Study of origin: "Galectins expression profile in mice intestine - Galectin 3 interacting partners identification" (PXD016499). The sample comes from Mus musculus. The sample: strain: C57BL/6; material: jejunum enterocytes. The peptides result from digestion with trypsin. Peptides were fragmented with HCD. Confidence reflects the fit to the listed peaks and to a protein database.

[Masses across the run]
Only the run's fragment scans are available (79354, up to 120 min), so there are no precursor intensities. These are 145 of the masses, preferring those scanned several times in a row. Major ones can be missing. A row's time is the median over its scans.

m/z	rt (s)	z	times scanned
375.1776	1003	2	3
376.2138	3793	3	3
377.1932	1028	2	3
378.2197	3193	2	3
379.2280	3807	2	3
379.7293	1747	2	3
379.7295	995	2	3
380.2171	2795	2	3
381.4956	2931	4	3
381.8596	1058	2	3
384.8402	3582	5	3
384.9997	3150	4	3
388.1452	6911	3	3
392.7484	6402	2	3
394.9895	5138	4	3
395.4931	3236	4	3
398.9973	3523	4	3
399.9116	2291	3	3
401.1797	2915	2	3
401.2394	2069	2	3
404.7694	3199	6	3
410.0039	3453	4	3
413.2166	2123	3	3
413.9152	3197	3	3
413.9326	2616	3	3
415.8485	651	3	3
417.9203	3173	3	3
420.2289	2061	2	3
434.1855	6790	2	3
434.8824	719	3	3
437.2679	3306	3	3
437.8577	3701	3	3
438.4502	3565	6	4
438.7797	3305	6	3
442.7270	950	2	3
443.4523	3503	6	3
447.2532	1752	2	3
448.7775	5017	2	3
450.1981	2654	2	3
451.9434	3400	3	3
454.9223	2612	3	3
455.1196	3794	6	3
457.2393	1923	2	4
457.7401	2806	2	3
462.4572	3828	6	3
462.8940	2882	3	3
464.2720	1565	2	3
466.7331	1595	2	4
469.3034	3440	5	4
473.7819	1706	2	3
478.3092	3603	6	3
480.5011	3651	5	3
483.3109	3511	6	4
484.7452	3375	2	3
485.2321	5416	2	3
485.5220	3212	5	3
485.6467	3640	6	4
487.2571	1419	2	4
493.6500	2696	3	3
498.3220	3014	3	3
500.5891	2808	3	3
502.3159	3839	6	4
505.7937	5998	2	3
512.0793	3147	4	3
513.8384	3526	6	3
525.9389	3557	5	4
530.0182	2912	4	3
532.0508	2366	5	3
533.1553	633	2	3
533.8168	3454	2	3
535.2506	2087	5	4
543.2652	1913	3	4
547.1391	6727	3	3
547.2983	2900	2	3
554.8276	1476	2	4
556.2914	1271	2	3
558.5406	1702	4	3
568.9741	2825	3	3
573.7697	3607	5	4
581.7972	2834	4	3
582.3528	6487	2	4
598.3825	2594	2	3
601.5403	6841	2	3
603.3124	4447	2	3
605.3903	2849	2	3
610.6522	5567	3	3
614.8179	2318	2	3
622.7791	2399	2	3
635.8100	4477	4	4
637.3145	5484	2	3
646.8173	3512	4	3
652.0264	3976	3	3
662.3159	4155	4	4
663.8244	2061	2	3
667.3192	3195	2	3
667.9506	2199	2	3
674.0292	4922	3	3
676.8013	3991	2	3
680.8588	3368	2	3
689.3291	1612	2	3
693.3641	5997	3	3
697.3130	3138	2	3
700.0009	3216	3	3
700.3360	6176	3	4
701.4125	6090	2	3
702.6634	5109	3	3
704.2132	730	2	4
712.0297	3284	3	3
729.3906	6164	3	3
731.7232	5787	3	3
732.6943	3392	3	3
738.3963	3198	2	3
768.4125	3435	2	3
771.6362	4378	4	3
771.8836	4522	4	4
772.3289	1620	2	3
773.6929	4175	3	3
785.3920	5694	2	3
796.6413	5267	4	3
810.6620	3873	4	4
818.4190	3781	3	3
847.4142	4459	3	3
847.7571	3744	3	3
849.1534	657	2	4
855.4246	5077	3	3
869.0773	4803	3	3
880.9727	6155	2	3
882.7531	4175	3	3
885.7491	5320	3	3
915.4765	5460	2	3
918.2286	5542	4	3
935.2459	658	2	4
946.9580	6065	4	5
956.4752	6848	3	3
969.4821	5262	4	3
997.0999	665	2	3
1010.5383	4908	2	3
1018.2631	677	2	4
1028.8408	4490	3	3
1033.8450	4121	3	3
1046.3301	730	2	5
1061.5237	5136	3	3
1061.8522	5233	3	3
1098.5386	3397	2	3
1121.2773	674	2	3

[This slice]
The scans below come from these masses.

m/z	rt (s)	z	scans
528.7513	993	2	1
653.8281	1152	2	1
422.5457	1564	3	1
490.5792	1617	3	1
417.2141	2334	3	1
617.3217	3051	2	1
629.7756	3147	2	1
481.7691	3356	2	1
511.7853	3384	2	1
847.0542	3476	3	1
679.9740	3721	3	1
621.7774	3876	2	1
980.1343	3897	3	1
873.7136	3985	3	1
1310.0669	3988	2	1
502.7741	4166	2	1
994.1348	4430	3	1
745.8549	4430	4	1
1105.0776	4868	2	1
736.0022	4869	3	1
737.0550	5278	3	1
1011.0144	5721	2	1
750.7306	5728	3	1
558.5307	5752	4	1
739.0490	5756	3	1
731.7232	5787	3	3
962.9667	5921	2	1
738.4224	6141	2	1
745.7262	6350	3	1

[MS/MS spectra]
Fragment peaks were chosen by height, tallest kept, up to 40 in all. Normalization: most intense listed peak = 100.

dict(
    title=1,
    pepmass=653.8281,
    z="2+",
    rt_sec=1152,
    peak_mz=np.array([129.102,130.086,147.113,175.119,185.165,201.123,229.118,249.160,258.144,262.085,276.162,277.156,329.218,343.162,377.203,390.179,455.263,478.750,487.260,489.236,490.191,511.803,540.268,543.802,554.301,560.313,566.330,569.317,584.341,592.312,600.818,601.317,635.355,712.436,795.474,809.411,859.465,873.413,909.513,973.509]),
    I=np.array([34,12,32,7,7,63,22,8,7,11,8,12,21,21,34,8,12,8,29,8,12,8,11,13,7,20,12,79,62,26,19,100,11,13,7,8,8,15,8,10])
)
Peak labels: y1 +K = 147.113, y5 = 592.312, b2 +DL = 229.118, b3 +N = 343.162, b4 +M(+15.99) = 490.191, y1-H2O = 129.102, y1-NH3 = 130.086, y3-H2O = 329.218, a2 = 201.123, internal NM(+15.99)K = 390.179
Peptide call: DLNM(+15.99)KPGM(+57.02)SLK
Probability correct: 0.65

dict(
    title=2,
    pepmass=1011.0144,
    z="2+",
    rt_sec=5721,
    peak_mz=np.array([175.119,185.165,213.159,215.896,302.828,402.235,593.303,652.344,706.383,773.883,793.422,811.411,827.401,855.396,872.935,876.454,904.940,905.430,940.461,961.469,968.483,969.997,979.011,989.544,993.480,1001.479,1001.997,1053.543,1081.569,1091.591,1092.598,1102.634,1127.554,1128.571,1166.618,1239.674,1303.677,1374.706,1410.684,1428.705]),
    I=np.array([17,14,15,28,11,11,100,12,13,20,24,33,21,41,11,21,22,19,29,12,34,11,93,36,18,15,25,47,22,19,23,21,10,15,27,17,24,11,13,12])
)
Peak labels: y1 +R = 175.119, y5 = 593.303, y6 +I = 706.383, y7 +S = 793.422, y8 +M(+15.99) = 940.461, y9 +L = 1053.543, y10 +I = 1166.618, y11 +H = 1303.677, y11++ = 652.344, y12 +A = 1374.706, y14++ +GD = 773.883, y16++ +FD = 904.940, y17++ +L = 961.469, b2 +VL = 213.159, b8 = 855.396, b9 +I = 968.483, b10 +L = 1081.569, b13 +M(+15.99)SI = 1428.705, y8-CH4SO = 876.454, y9-CH4SO = 989.544, y16-CH4SO++ = 872.935, b13-H2O = 1410.684, a2 = 185.165, a8 = 827.401, precursor-CH4SO++ = 979.011, precursor-H2O++ = 1001.997
Peptide call: VLFDGDAHILM(+15.99)SIPSSFR
Probability correct: 0.99

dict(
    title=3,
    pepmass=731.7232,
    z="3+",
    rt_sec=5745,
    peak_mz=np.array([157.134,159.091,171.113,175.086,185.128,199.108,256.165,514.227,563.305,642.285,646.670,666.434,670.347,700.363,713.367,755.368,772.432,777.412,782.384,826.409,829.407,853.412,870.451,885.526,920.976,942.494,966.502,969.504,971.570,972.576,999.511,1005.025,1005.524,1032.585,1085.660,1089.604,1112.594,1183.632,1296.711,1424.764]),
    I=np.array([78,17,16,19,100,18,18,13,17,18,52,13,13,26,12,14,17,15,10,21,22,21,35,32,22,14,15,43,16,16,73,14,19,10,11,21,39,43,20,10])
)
Peak labels: y5 = 563.305, y6 +H = 700.363, y7 +E = 829.407, y8 +L = 942.494, y9 +G = 999.511, y10 +L = 1112.594, y11 +A = 1183.632, y12 +L = 1296.711, y13 +Q = 1424.764, y14++ +E = 777.412, y15++ +W = 870.451, y16++ +T = 920.976, y17++ +P = 969.504, y17+++ = 646.670, y18++ +A = 1005.025, y18+++ = 670.347, b2 +AL = 185.128, b3 +A = 256.165, a2 = 157.134, internal LG = 171.113, internal PT = 199.108, internal PTWE = 514.227, internal PTWEQ = 642.285, internal PTWEQL = 755.368, imm(W) = 159.091, y18++ isotope = 1005.524
Peptide call: ALAPTWEQLALGLEHSETVK
Probability correct: 0.99

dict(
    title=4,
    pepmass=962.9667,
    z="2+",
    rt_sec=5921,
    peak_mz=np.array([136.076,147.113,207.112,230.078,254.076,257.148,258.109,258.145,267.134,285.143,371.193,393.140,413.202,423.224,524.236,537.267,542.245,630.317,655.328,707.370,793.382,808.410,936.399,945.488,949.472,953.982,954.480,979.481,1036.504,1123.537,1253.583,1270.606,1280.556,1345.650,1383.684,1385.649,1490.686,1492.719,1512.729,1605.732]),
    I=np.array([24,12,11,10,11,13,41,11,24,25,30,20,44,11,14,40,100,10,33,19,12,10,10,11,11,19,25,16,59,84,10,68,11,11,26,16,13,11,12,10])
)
Peak labels: y1 +K = 147.113, y3 +FE = 423.224, y4 +N = 537.267, y6 +GI = 707.370, y7 +T = 808.410, y9 +GN = 979.481, y10 +G = 1036.504, y11 +S = 1123.537, y12 +F = 1270.606, y13 +L = 1383.684, y14 +E = 1512.729, b2 +(+42.01)-LE = 285.143, b3 +Q = 413.202, b4 +E = 542.245, b5 +L = 655.328, y2-H2O = 258.145, y12-NH3 = 1253.583, b2-H2O = 267.134, b4-H2O = 524.236, a2 = 257.148, internal EQ = 258.109, internal QEL = 371.193
Peptide call: (+42.01)-LEQELFSGGNTGINFEK
Probability correct: 0.85

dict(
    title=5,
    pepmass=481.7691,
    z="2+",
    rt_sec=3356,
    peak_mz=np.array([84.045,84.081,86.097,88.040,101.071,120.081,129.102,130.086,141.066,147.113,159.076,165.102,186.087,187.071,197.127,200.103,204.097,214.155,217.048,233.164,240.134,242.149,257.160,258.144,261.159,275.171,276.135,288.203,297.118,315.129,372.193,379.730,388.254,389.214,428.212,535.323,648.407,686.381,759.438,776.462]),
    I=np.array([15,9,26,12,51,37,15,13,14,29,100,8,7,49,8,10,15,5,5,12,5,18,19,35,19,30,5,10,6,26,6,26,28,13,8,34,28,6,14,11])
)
Peak labels: y1 +K = 147.113, y2 +Q = 275.171, y3 +I = 388.254, y4 +F = 535.323, y5 +L = 648.407, y6 +Q = 776.462, b2 +DA = 187.071, b3 +Q = 315.129, b4 +L = 428.212, y1-H2O = 129.102, y1-NH3 = 130.086, y2-H2O = 257.160, y2-NH3 = 258.144, y6-NH3 = 759.438, b3-H2O = 297.118, a1 = 88.040, a2 = 159.076, internal AQ = 200.103, internal QL-CO = 214.155, internal LF-CO = 233.164, internal QL = 242.149, internal LF = 261.159, imm(Q-NH3) = 84.045, imm(K-NH3) = 84.081, imm(L/I) = 86.097, imm(Q) = 101.071, imm(F) = 120.081
Peptide call: DAQLFIQK
Probability correct: 0.99

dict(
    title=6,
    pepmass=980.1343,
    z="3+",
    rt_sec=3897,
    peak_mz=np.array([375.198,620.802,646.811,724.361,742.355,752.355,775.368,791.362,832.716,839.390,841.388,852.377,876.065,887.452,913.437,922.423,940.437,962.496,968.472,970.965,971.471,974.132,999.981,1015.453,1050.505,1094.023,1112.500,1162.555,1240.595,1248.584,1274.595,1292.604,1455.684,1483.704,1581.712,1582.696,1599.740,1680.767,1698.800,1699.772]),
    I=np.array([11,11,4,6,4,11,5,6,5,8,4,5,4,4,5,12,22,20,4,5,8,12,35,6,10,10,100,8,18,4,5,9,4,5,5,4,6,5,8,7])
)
Peak labels: y3 +AER = 375.198, y7 = 852.377, y8 +Y = 1015.453, y9 +P = 1112.500, y10 +K = 1240.595, y10++ = 620.802, y13 +GSV = 1483.704, y13++ = 742.355, y18++ = 999.981, y19++ +T = 1050.505, y20++ +S = 1094.023, y21++ +H = 1162.555, y23++ +GD = 1248.584, b7 = 752.355, b8 +S = 839.390, b9 +T = 940.437, b13 = 1292.604, b13++ = 646.811, b14 +Y = 1455.684, b16 +GS = 1599.740, b17 +V = 1698.800, b9-H2O = 922.423, b13-H2O = 1274.595, b16-H2O = 1581.712, b16-H2O++ = 791.362, b17-H2O = 1680.767, a7 = 724.361, precursor-H2O+++ = 974.132
Peptide call: LSLEGDHSTPPSAYGSVKPYTNFDAER
Probability correct: 0.99

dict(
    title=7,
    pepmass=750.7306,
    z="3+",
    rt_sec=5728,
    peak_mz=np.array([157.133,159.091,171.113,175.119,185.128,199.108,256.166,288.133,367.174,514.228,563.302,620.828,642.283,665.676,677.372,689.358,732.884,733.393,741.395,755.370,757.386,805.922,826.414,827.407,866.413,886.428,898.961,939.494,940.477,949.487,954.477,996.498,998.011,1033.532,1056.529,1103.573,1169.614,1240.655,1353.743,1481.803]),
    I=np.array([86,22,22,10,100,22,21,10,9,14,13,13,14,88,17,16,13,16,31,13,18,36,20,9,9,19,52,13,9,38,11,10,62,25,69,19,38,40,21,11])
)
Compared with scan 3, the neutral mass is about 57.02 Da heavier. Recurring here: scan 3's b2, b3 and y5. Shifted by that mass: that scan's y6 to 757.386, y7 to 886.428, y9 to 1056.529, y10 to 1169.614, y11 to 1240.655.
Peak labels: y5 = 563.302, y6 +H(+57.02) = 757.386, y7 +E = 886.428, y9 +GL = 1056.529, y10 +L = 1169.614, y11 +A = 1240.655, y11++ = 620.828, y12 +L = 1353.743, y12++ = 677.372, y13 +Q = 1481.803, y13++ = 741.395, y14++ +E = 805.922, y15++ +W = 898.961, y16++ +T = 949.487, y17++ +P = 998.011, y17+++ = 665.676, y18++ +A = 1033.532, y18+++ = 689.358, b2 +AL = 185.128, b3 +A = 256.166, y13-NH3++ = 732.884, y16-H2O++ = 940.477, a2 = 157.133, internal LG = 171.113, internal PT = 199.108, internal TW = 288.133, internal PTWE = 514.228, internal PTWEQ = 642.283, internal PTWEQL = 755.370, imm(W) = 159.091
Peptide call: ALAPTWEQLALGLEH(+57.02)SETVK
Probability correct: 0.85

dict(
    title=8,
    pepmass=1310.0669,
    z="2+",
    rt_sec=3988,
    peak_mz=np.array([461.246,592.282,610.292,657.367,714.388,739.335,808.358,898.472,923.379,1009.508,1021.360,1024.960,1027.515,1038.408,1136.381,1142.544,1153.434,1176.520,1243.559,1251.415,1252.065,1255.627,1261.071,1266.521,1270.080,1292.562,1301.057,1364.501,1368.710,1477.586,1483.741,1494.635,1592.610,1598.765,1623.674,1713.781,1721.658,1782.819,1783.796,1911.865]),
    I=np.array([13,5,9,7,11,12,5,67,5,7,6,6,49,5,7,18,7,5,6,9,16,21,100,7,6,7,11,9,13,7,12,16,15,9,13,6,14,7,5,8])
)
Peak labels: y4 = 461.246, y6 +PV = 657.367, y7 +G = 714.388, y9 +PS = 898.472, y10 +E = 1027.515, y11 +D = 1142.544, y12 +L = 1255.627, y13 +I = 1368.710, y14 +D = 1483.741, y15 +D = 1598.765, y16 +D = 1713.781, b6 = 610.292, b7 +E = 739.335, b9 +S(+79.97)D = 1021.360, b10 +D = 1136.381, b11 +D = 1251.415, b12 +I = 1364.501, b13 +L = 1477.586, b14 +D = 1592.610, b15 +E = 1721.658, y10-H2O = 1009.508, y17-H3PO4 = 1782.819, y18-H3PO4 = 1911.865, y19-H3PO4++ = 1024.960, b6-H2O = 592.282, b8-H3PO4 = 808.358, b9-H3PO4 = 923.379, b10-H3PO4 = 1038.408, b11-H3PO4 = 1153.434, b12-H3PO4 = 1266.521, b14-H3PO4 = 1494.635, b15-H3PO4 = 1623.674, precursor-H3PO4++ = 1261.071, precursor-H2O++ = 1301.057
Peptide call: GLNTSHES(+79.97)DDDILDEPSGPVGTQR
Probability correct: 0.99

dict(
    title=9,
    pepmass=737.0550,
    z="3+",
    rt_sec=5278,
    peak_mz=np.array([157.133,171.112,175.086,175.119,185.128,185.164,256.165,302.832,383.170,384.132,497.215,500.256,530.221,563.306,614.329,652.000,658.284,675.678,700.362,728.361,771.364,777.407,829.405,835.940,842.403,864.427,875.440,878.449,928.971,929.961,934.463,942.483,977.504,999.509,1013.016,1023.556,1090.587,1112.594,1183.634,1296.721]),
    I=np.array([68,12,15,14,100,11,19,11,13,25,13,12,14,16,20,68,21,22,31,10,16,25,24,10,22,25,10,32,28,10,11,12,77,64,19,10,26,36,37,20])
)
Relative to scan 3, this peptide measures about 16.00 Da heavier. The peaks in common include scan 3's y6, y7, y8, y9, y10, y11, y12 and y14++. Moved by the same mass, divided by the ion's charge: that scan's y15++ to 878.449, y16++ to 928.971, y17++ to 977.504, y17+++ to 652.000, y18++ to 1013.016.
Peak labels: y5 = 563.306, y6 +H = 700.362, y7 +E = 829.405, y8 +L = 942.483, y9 +G = 999.509, y9++ = 500.256, y10 +L = 1112.594, y11 +A = 1183.634, y12 +L = 1296.721, y14++ +EQ = 777.407, y15++ +W(+15.99) = 878.449, y16++ +T = 928.971, y17++ +P = 977.504, y17+++ = 652.000, y18++ +A = 1013.016, y18+++ = 675.678, b2 +AL = 185.128, b3 +A = 256.165, a2 = 157.133, internal LG = 171.112, internal PTW(+15.99)E = 530.221, internal PTW(+15.99)EQ = 658.284, internal PTW(+15.99)EQL = 771.364
Peptide call: ALAPTW(+15.99)EQLALGLEHSETVK
Probability correct: 0.90

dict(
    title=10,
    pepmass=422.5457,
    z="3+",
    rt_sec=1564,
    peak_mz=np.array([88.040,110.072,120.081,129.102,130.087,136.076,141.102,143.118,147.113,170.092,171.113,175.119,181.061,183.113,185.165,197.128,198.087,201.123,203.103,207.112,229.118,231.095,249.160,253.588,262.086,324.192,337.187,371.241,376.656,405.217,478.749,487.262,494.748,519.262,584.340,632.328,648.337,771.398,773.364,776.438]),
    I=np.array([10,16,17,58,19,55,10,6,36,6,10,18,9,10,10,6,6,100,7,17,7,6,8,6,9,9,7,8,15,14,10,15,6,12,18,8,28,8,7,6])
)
Peak labels: y1 +K = 147.113, y6 = 648.337, y7 +K = 776.438, y9++ +NM(+15.99) = 519.262, b2 +DL = 229.118, y1-H2O = 129.102, y1-NH3 = 130.087, y6-CH4SO = 584.340, y9-CH4SO++ = 487.262, a1 = 88.040, a2 = 201.123
Peptide call: DLNM(+15.99)KPGM(+15.99)SLK
Probability correct: 0.90

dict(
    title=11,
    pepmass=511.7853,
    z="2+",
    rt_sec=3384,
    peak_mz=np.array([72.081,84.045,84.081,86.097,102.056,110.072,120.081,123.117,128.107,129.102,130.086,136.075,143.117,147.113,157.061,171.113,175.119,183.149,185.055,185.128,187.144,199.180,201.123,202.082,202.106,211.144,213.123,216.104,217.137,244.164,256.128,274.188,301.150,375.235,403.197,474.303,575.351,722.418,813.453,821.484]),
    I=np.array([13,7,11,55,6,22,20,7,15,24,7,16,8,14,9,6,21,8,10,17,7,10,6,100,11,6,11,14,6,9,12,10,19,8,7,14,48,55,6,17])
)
Peak labels: y1 +R = 175.119, y3 +VT = 375.235, y4 +V = 474.303, y5 +T = 575.351, y6 +F = 722.418, y7 +V = 821.484, b2 +SN = 202.082, b3 +V = 301.150, b2-NH3 = 185.055, internal TV = 201.123, imm(V) = 72.081, imm(F) = 120.081
Peptide call: SNVFTVVTR
Probability correct: 0.99

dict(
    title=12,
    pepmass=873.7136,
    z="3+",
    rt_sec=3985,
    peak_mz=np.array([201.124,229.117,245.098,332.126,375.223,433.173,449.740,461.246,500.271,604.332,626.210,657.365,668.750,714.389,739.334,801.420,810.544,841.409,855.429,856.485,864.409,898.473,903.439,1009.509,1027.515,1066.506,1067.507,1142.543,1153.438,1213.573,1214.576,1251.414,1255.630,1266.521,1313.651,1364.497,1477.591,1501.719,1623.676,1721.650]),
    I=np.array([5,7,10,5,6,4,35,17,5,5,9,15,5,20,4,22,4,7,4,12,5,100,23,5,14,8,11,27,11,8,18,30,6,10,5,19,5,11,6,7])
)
The same neutral mass as scan 8, at another charge and at about the same time. Shared peaks include that scan's b15, y4, y6, y7, y9, y10, y11 and y12.
Peak labels: y4 = 461.246, y6 +PV = 657.365, y7 +G = 714.389, y8 +S = 801.420, y9 +P = 898.473, y9++ = 449.740, y10 +E = 1027.515, y11 +D = 1142.543, y12 +L = 1255.630, b7 = 739.334, b11 = 1251.414, b11++ = 626.210, b12 +I = 1364.497, b13 +L = 1477.591, b15 +DE = 1721.650, y10-H2O = 1009.509, b11-H3PO4 = 1153.438, b12-H3PO4 = 1266.521, b15-H3PO4 = 1623.676, internal DI-CO = 201.124, internal DI = 229.117
Peptide call: GLNTSHES(+79.97)DDDILDEPSGPVGTQR
Probability correct: 0.80
Alternatives: GLNTS(+79.97)HESDDDILDEPSGPVGTQR - 0.05
The fragments leave the site open.

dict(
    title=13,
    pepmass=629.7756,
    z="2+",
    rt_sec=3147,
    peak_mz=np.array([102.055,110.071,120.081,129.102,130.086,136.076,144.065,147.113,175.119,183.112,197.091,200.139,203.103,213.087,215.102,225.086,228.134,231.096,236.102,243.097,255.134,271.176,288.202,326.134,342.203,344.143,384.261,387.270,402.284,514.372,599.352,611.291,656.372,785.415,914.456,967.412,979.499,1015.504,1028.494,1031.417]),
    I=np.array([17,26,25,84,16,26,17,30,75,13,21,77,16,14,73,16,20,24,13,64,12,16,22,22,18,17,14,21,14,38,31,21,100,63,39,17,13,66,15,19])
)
Peak labels: y1 +K = 147.113, y8 = 1031.417, b2 +NI = 228.134, y1-H2O = 129.102, y1-NH3 = 130.086, a2 = 200.139, imm(E) = 102.055, imm(F) = 120.081
Peptide call: NISC(+57.02)EVDM(+15.99)FK
Probability correct: 0.60

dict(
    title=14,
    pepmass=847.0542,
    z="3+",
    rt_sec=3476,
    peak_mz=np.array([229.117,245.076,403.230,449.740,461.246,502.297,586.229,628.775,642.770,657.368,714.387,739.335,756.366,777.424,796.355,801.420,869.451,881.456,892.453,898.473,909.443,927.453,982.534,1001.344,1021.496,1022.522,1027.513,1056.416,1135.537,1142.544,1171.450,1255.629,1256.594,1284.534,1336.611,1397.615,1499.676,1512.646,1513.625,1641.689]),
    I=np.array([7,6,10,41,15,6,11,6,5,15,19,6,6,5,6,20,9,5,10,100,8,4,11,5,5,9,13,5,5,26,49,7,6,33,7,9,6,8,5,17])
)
Compared with scan 8, the neutral mass is about 79.98 Da lighter. Recurring here: scan 8's b7, y4, y6, y7, y9, y10, y11 and y12. Shifted by that mass: scan 8's b10 to 1056.416, b11 to 1171.450, b12 to 1284.534, b13 to 1397.615, b14 to 1512.646.
Peak labels: y4 = 461.246, y6 +PV = 657.368, y7 +G = 714.387, y8 +S = 801.420, y9 +P = 898.473, y9++ = 449.740, y10 +E = 1027.513, y11 +D = 1142.544, y12 +L = 1255.629, b7 = 739.335, b10 +SDD = 1056.416, b11 +D = 1171.450, b11++ = 586.229, b12 +I = 1284.534, b12++ = 642.770, b13 +L = 1397.615, b14 +D = 1512.646, b15 +E = 1641.689, y9-NH3 = 881.456, internal DI = 229.117, internal DE = 245.076
Peptide call: GLNTSHESDDDILDEPSGPVGTQR
Probability correct: 0.90

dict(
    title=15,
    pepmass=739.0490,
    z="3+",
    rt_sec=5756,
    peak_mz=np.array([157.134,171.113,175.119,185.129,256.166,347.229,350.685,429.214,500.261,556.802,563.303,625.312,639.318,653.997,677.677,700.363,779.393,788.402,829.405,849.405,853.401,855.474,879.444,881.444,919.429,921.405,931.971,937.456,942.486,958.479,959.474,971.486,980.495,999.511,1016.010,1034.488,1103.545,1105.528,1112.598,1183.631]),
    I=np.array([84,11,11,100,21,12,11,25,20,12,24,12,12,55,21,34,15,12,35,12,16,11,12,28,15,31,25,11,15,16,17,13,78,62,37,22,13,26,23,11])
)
Against scan 3, this peptide measures about 21.98 Da heavier. The peaks in common include that scan's b3, y5, y6, y7, y8, y9, y10 and y11. Moved by the same mass, divided by the ion's charge: that scan's y14++ to 788.402, y15++ to 881.444, y16++ to 931.971, y17++ to 980.495, y17+++ to 653.997.
Peak labels: y3 +TVK = 347.229, y5 +SE = 563.303, y6 +H = 700.363, y6++ = 350.685, y7 +E = 829.405, y8 +L = 942.486, y9 +G = 999.511, y9++ = 500.261, y10 +L = 1112.598, y10++ = 556.802, y11 +A = 1183.631, y14++ +E(+21.98)QL = 788.402, y15++ +W = 881.444, y16++ +T = 931.971, y17++ +P = 980.495, y17+++ = 653.997, y18++ +A = 1016.010, y18+++ = 677.677, b2 +AL = 185.129, b3 +A = 256.166, b8 = 919.429, b10 +LA = 1103.545, y14-H2O++ = 779.393, y17-H2O++ = 971.486, a2 = 157.134, internal LG = 171.113
Peptide call: ALAPTWEQLALGLEHSETVK plus a sodium ion in place of a proton (+21.982 Da), site not determined
Probability correct: 0.90

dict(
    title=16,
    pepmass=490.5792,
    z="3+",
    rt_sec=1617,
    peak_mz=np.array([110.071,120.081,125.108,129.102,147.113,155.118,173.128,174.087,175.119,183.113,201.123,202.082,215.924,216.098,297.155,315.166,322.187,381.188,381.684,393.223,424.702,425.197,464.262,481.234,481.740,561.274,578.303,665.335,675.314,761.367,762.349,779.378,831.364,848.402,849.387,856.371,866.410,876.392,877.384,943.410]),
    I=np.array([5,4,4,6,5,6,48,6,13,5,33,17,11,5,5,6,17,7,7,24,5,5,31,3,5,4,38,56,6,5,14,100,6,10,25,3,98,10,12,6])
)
Peak labels: y1 +K = 147.113, y8 = 856.371, y9 +S = 943.410, b3 +VSQ = 315.166, y1-H2O = 129.102, b3-H2O = 297.155, imm(H) = 110.071
Peptide call: VSQVLSGPESDHSK
Probability correct: 0.90
Likely also present: LSNSNAAFR [z=2] - y1 = 175.119, b2 = 201.123, y2 = 322.187, y3 = 393.223, y4 = 464.262, y5 = 578.303, y6 = 665.335, y7 = 779.378, y8 = 866.410

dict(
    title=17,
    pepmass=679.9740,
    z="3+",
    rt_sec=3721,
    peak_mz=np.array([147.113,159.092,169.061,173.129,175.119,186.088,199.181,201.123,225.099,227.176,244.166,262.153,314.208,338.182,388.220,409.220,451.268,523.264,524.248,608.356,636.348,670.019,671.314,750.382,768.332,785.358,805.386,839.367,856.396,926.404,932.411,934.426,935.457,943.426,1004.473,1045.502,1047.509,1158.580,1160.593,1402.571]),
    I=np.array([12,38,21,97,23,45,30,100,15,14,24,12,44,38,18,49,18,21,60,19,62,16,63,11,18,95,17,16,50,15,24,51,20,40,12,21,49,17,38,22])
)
Peak labels: y1 +R = 175.119, y2 +S = 262.153, y3 +F = 409.220, y4 +D = 524.248, y5 +F = 671.314, y6 +N = 785.358, y7 +A = 856.396, y8 +S = 943.426, y12 = 1402.571, b2 +GQ = 186.088, b5 +LSH = 523.264, b6 +I = 636.348, b9 +PSD = 935.457, b17++ = 932.411, y6-NH3 = 768.332, y7-NH3 = 839.367, y8-NH3 = 926.404, b2-NH3 = 169.061, a6 = 608.356, internal LS-CO = 173.129, internal LS = 201.123, internal SH = 225.099, internal LSH = 338.182, internal LSHI = 451.268
Peptide call: GQLSHIPSDC(+57.02)SANFDFSR
Probability correct: 0.99

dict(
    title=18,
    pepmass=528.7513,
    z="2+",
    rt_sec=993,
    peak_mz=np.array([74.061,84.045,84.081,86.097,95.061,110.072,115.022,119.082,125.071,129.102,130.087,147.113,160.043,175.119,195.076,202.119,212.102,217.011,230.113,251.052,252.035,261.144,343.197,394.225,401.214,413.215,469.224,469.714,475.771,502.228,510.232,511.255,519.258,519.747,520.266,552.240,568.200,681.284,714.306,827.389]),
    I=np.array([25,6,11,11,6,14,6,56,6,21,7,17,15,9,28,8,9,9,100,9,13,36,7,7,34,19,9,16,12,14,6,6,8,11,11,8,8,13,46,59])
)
Peak labels: y1 +K = 147.113, y3 +HE = 413.215, y6 +GED = 714.306, y7 +L = 827.389, b2 +TQ = 230.113, b3 +L = 343.197, y1-H2O = 129.102, y1-NH3 = 130.087, y4-H2O = 510.232, y8-H2O++ = 469.224, y8-NH3++ = 469.714, b2-H2O = 212.102, b5-H2O = 511.255, a1 = 74.061, a2 = 202.119, precursor-H2O++ = 519.747, imm(E-H2O) = 84.045, imm(K-NH3) = 84.081, imm(L/I) = 86.097, imm(H) = 110.072
Peptide call: TQLGEDHEK
Probability correct: 0.99

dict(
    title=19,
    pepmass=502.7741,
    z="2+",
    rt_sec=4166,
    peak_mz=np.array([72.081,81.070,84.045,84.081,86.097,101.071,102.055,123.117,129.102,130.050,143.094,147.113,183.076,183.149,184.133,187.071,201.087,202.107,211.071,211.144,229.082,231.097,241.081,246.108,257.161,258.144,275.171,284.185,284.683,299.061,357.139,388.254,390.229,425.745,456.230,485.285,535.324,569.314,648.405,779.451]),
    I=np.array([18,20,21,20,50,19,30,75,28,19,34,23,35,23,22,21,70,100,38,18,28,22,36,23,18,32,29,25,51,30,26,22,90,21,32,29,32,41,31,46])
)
Relative to scan 5, the neutral mass is about 42.01 Da heavier. The peaks in common include scan 5's y1, y2, y3, y4 and y5. Shifted by that mass: that scan's b2 to 229.082, b3 to 357.139.
Peak labels: y1 +K = 147.113, y2 +Q = 275.171, y3 +I = 388.254, y4 +F = 535.324, y5 +L = 648.405, b2 +(+42.01)-DA = 229.082, b3 +Q = 357.139, y1-H2O = 129.102, y2-H2O = 257.161, y2-NH3 = 258.144, b2-H2O = 211.071, a1 = 130.050, a2 = 201.087, imm(Q-NH3) = 84.045, imm(K-NH3) = 84.081, imm(L/I) = 86.097, imm(Q) = 101.071
Peptide call: (+42.01)-DAQLFIQK
Probability correct: 0.65

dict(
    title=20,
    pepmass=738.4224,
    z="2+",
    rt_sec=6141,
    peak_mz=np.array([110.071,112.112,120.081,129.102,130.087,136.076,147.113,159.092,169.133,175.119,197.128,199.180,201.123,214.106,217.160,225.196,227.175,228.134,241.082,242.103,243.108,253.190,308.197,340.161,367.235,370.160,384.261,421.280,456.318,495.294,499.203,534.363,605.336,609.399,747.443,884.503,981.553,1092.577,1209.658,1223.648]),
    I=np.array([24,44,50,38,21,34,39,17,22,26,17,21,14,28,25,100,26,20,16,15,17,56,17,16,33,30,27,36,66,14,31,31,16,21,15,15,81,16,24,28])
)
Peak labels: y1 +K = 147.113, y4 +PLV = 456.318, y7 +NQW = 884.503, y8 +P = 981.553, y10 +NQ = 1223.648, b2 +(+26.02)-LL = 253.190, b3 +N = 367.235, b4 +Q = 495.294, y1-H2O = 129.102, y1-NH3 = 130.087, y9-NH3 = 1092.577, a1 = 112.112, a2 = 225.196, internal LN = 228.134, internal NQ = 243.108, internal NQP = 340.161, imm(W) = 159.092
Peptide call: (+26.02)-LLNQPNQWPLVK
Probability correct: 0.85

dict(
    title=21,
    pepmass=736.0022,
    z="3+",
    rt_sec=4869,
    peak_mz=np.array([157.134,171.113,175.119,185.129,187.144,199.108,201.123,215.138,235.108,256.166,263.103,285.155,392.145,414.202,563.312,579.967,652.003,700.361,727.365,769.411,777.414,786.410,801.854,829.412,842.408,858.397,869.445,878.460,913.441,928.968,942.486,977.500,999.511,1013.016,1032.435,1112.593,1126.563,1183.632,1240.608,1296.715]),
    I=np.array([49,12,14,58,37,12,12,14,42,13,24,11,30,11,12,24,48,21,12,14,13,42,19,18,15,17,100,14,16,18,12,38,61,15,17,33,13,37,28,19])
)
Peak labels: y9 = 1032.435, y14++ = 801.854, y15++ +I = 858.397, b2 +DF = 263.103, b3 +E = 392.145, a2 = 235.108
Peptide call: DFEVIAEEQIHQDDFGEGK
Probability correct: 0.90

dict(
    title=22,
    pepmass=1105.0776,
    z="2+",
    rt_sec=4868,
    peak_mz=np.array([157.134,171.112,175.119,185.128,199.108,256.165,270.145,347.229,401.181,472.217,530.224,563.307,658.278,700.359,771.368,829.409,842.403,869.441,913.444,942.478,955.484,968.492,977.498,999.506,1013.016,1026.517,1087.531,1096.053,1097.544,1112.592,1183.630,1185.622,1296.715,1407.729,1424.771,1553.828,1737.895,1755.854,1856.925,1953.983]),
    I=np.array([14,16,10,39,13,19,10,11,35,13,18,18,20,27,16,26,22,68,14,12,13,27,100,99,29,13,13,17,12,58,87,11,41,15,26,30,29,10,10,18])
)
The same neutral mass as scan 9, at another charge, but 7 min earlier. Recurring here: scan 9's y7, y8, y9, y10, y11, y12, y17++ and y18++.
Peak labels: y3 +TVK = 347.229, y5 +SE = 563.307, y6 +H = 700.359, y7 +E = 829.409, y8 +L = 942.478, y9 +G = 999.506, y10 +L = 1112.592, y11 +A = 1183.630, y12 +L = 1296.715, y13 +Q = 1424.771, y14 +E = 1553.828, y16 +TW(+15.99) = 1856.925, y17 +P = 1953.983, y17++ = 977.498, y18++ +A = 1013.016, b2 +AL = 185.128, b3 +A = 256.165, b8 = 913.444, b9 +L = 1026.517, b10 +A = 1097.544, y13-NH3 = 1407.729, y15-H2O = 1737.895, y15-H2O++ = 869.441, y17-H2O++ = 968.492, a2 = 157.134, precursor-H2O++ = 1096.053, internal LG = 171.112, internal PT = 199.108, internal APT = 270.145, internal PTW(+15.99) = 401.181, internal APTW(+15.99) = 472.217, internal PTW(+15.99)E = 530.224, internal PTW(+15.99)EQ = 658.278, internal PTW(+15.99)EQL = 771.368
Peptide call: ALAPTW(+15.99)EQLALGLEHSETVK
Probability correct: 0.70

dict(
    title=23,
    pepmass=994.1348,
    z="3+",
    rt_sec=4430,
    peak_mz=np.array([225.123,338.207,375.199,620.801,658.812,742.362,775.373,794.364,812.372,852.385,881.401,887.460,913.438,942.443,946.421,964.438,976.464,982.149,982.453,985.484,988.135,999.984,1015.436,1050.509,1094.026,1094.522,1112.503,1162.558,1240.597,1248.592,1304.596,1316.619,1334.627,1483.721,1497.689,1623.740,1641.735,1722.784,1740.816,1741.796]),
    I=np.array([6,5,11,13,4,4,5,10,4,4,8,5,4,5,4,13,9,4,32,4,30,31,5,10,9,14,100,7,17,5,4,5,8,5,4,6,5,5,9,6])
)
Against scan 6, the neutral mass is about 42.00 Da heavier. The peaks in common include that scan's y10++, y13, y13++, y18++, y19++, y20++, y21++ and y23++. Moved by the same mass: that scan's b7 to 794.364, b8 to 881.401, b9 to 982.453, b13 to 1334.627, b14 to 1497.689.
Peak labels: y3 +AER = 375.199, y7 = 852.385, y9 +PY = 1112.503, y10 +K = 1240.597, y10++ = 620.801, y13 +GSV = 1483.721, y13++ = 742.362, y18++ = 999.984, y19++ +T = 1050.509, y20++ +S = 1094.026, y21++ +H = 1162.558, y23++ +GD = 1248.592, b7 = 794.364, b8 +S = 881.401, b9 +T = 982.453, b13 = 1334.627, b14 +Y = 1497.689, b16 +GS = 1641.735, b17 +V = 1740.816, y17-H2O++ = 942.443, y24-NH3++ = 1304.596, b2-H2O = 225.123, b3-H2O = 338.207, b9-H2O = 964.438, b13-H2O = 1316.619, b13-H2O++ = 658.812, b16-H2O = 1623.740, b16-H2O++ = 812.372, b17-H2O = 1722.784, precursor-H2O+++ = 988.135, y20++ isotope = 1094.522
Peptide call: (+42.01)-LSLEGDHSTPPSAYGSVKPYTNFDAER
Probability correct: 0.85

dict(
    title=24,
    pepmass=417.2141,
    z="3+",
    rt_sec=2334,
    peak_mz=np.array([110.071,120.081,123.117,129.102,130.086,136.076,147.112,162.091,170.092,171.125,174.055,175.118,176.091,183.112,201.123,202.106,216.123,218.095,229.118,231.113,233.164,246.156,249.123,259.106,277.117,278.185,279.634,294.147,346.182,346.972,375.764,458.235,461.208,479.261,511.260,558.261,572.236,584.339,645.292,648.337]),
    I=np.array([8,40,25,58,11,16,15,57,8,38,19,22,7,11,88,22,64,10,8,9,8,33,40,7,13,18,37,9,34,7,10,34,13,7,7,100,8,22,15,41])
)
Relative to scan 10, the neutral mass is about 15.99 Da lighter. Shared peaks include scan 10's b2, y1 and y6. Moved by the same mass, divided by the ion's charge: that scan's y9++ to 511.260.
Peak labels: y1 +K = 147.112, y6 = 648.337, y9++ +NMK = 511.260, b2 +DL = 229.118, y1-H2O = 129.102, y1-NH3 = 130.086, y6-CH4SO = 584.339, y9-CH4SO++ = 479.261, a2 = 201.123
Peptide call: DLNMKPGM(+15.99)SLK
Probability correct: 0.90

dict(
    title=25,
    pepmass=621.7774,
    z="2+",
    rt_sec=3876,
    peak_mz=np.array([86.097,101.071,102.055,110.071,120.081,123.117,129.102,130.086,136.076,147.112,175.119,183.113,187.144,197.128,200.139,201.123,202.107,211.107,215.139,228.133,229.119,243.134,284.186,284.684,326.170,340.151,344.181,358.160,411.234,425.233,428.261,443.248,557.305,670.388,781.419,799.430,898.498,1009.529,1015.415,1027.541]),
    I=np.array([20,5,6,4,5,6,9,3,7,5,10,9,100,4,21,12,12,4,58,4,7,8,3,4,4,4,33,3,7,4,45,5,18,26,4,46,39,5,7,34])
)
Peak labels: y1 +K = 147.112, y8 = 1015.415, b2 +NI = 228.133, y1-H2O = 129.102, y1-NH3 = 130.086, b2-NH3 = 211.107, a2 = 200.139, imm(L/I) = 86.097, imm(E) = 102.055, imm(F) = 120.081
Peptide call: NISC(+57.02)EVDMFK
Probability correct: 0.60
Likely also present: TLEVEIEPGVR [z=2] - y1 = 175.119, b2 = 215.139, b3 = 344.181, y4 = 428.261, b4 = 443.248, y5 = 557.305, y6 = 670.388, y7 = 799.430, y8 = 898.498, y9 = 1027.541

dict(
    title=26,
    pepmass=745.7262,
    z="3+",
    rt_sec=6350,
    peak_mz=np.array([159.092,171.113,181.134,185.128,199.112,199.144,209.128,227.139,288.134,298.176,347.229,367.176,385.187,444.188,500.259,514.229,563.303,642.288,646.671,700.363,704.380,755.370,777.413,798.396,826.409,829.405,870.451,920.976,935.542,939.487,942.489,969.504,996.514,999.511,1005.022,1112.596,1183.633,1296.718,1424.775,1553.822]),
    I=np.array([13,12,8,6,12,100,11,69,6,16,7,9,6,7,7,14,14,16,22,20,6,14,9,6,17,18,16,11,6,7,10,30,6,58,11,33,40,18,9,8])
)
Against scan 3, this peptide measures about 42.01 Da heavier. The peaks in common include scan 3's y12, y13, y14++, y15++, y16++, y17++, y17+++ and y18++. Moved by the same mass: that scan's b2 to 227.139, b3 to 298.176.
Peak labels: y3 +TVK = 347.229, y5 +SE = 563.303, y6 +H = 700.363, y7 +E = 829.405, y8 +L = 942.489, y9 +G = 999.511, y9++ = 500.259, y10 +L = 1112.596, y11 +A = 1183.633, y12 +L = 1296.718, y13 +Q = 1424.775, y14 +E = 1553.822, y14++ = 777.413, y15++ +W = 870.451, y16++ +T = 920.976, y17++ +P = 969.504, y17+++ = 646.671, y18++ +A = 1005.022, b2 +(+42.01)-AL = 227.139, b3 +A = 298.176, y13-NH3++ = 704.380, y18-NH3++ = 996.514, b2-H2O = 209.128, a2 = 199.144, internal LG = 171.113, internal LA = 185.128, internal TW = 288.134, internal PTW-H2O = 367.176, internal PTW = 385.187, internal WEQ = 444.188, internal PTWE = 514.229, internal PTWEQ = 642.288, internal PTWEQL = 755.370, imm(W) = 159.092
Peptide call: (+42.01)-ALAPTWEQLALGLEHSETVK
Probability correct: 0.80

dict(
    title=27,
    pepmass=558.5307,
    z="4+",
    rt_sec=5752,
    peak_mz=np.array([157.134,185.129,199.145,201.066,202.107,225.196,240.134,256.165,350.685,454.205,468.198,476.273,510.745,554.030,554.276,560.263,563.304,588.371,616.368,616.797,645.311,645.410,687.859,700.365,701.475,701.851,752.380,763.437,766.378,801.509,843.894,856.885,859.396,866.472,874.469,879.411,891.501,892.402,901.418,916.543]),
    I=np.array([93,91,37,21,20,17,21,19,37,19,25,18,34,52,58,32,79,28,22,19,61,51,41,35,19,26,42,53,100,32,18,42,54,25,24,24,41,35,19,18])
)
Peak labels: y4 = 476.273, y5 +S = 563.304, y6 +H = 700.365, y6++ = 350.685, b2 +AL = 185.129, b3 +A = 256.165, a2 = 157.134, precursor-H2O++++ = 554.030, precursor-NH3++++ = 554.276
Peptide call: ALAPTWEQLALGLEHSETVK, carrying a calcium ion in place of two protons (+37.947 Da) at an undetermined site
Probability correct: 0.40

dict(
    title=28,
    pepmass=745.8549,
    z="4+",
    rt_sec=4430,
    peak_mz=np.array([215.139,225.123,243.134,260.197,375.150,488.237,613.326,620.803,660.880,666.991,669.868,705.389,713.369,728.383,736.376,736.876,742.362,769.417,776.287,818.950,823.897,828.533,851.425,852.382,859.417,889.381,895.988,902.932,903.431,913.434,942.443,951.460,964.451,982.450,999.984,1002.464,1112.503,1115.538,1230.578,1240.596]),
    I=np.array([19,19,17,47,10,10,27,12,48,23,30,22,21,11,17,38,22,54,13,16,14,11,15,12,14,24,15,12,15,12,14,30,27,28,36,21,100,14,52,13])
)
Peak labels: y7 = 852.382, y9 +PY = 1112.503, y10 +K = 1240.596, y10++ = 620.803, y13++ +GSV = 742.362, y14++ +Y = 823.897, y15++ +A = 859.417, y16++ +S = 902.932, y17++ +P = 951.460, y18++ +P = 999.984, y18+++ = 666.991, y25+++ = 913.434, y26+++ +S = 942.443, b2 +(+42.01)-LS = 243.134, b9 = 982.450, b21++ = 1115.538, b2-H2O = 225.123, a2 = 215.139, y16++ isotope = 903.431
Peptide call: (+42.01)-LSLEGDHSTPPSAYGSVKPYTNFDAER
Probability correct: 0.35

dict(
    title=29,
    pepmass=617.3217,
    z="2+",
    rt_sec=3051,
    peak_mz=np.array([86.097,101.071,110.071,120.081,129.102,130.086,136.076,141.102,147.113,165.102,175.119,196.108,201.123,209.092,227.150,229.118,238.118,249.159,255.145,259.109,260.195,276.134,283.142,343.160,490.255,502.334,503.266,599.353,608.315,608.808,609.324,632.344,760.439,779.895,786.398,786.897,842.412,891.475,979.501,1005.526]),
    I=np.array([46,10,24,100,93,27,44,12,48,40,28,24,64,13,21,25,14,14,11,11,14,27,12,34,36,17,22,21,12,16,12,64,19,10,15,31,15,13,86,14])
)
Against scan 24, the neutral mass is about 15.99 Da lighter. Recurring here: that scan's b2 and y1. Moved by the same mass, divided by the ion's charge: that scan's y6 to 632.344, y9++ to 503.266.
Peak labels: y1 +K = 147.113, y2 +L = 260.195, y6 = 632.344, y7 +K = 760.439, y8 +M = 891.475, y9 +N = 1005.526, y9++ = 503.266, b2 +DL = 229.118, b3 +N = 343.160, y1-H2O = 129.102, y1-NH3 = 130.086, a2 = 201.123, precursor-H2O++ = 608.315, precursor-NH3++ = 608.808, imm(L/I) = 86.097
Peptide call: DLNMKPGMSLK
Probability correct: 0.99

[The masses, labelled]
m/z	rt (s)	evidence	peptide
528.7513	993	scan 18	TQLGEDHEK
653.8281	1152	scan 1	DLNM(+15.99)KPGM(+57.02)SLK (uncertain)
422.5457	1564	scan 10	DLNM(+15.99)KPGM(+15.99)SLK
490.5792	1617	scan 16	VSQVLSGPESDHSK
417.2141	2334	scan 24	DLNMKPGM(+15.99)SLK
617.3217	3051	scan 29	DLNMKPGMSLK
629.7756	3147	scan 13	NISC(+57.02)EVDM(+15.99)FK (uncertain)
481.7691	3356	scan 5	DAQLFIQK
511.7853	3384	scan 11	SNVFTVVTR
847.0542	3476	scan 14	GLNTSHESDDDILDEPSGPVGTQR
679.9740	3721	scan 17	GQLSHIPSDC(+57.02)SANFDFSR
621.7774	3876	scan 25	NISC(+57.02)EVDMFK (uncertain)
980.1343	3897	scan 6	LSLEGDHSTPPSAYGSVKPYTNFDAER
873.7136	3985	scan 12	GLNTSHES(+79.97)DDDILDEPSGPVGTQR (site uncertain)
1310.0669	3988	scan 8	GLNTSHES(+79.97)DDDILDEPSGPVGTQR
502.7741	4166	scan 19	(+42.01)-DAQLFIQK (uncertain)
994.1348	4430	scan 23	(+42.01)-LSLEGDHSTPPSAYGSVKPYTNFDAER
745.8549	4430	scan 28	(+42.01)-LSLEGDHSTPPSAYGSVKPYTNFDAER (only a guess)
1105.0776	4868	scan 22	ALAPTW(+15.99)EQLALGLEHSETVK (uncertain)
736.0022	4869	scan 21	DFEVIAEEQIHQDDFGEGK
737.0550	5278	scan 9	ALAPTW(+15.99)EQLALGLEHSETVK
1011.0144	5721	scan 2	VLFDGDAHILM(+15.99)SIPSSFR
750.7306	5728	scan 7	ALAPTWEQLALGLEH(+57.02)SETVK
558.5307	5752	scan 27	ALAPTWEQLALGLEHSETVK and a calcium ion in place of two protons (+37.947 Da), position not fixed by the fragments (only a guess)
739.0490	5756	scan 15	ALAPTWEQLALGLEHSETVK, carrying a sodium ion in place of a proton (+21.982 Da) at an undetermined site
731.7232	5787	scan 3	ALAPTWEQLALGLEHSETVK
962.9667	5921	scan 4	(+42.01)-LEQELFSGGNTGINFEK
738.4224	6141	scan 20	(+26.02)-LLNQPNQWPLVK
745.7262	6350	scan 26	(+42.01)-ALAPTWEQLALGLEHSETVK (uncertain)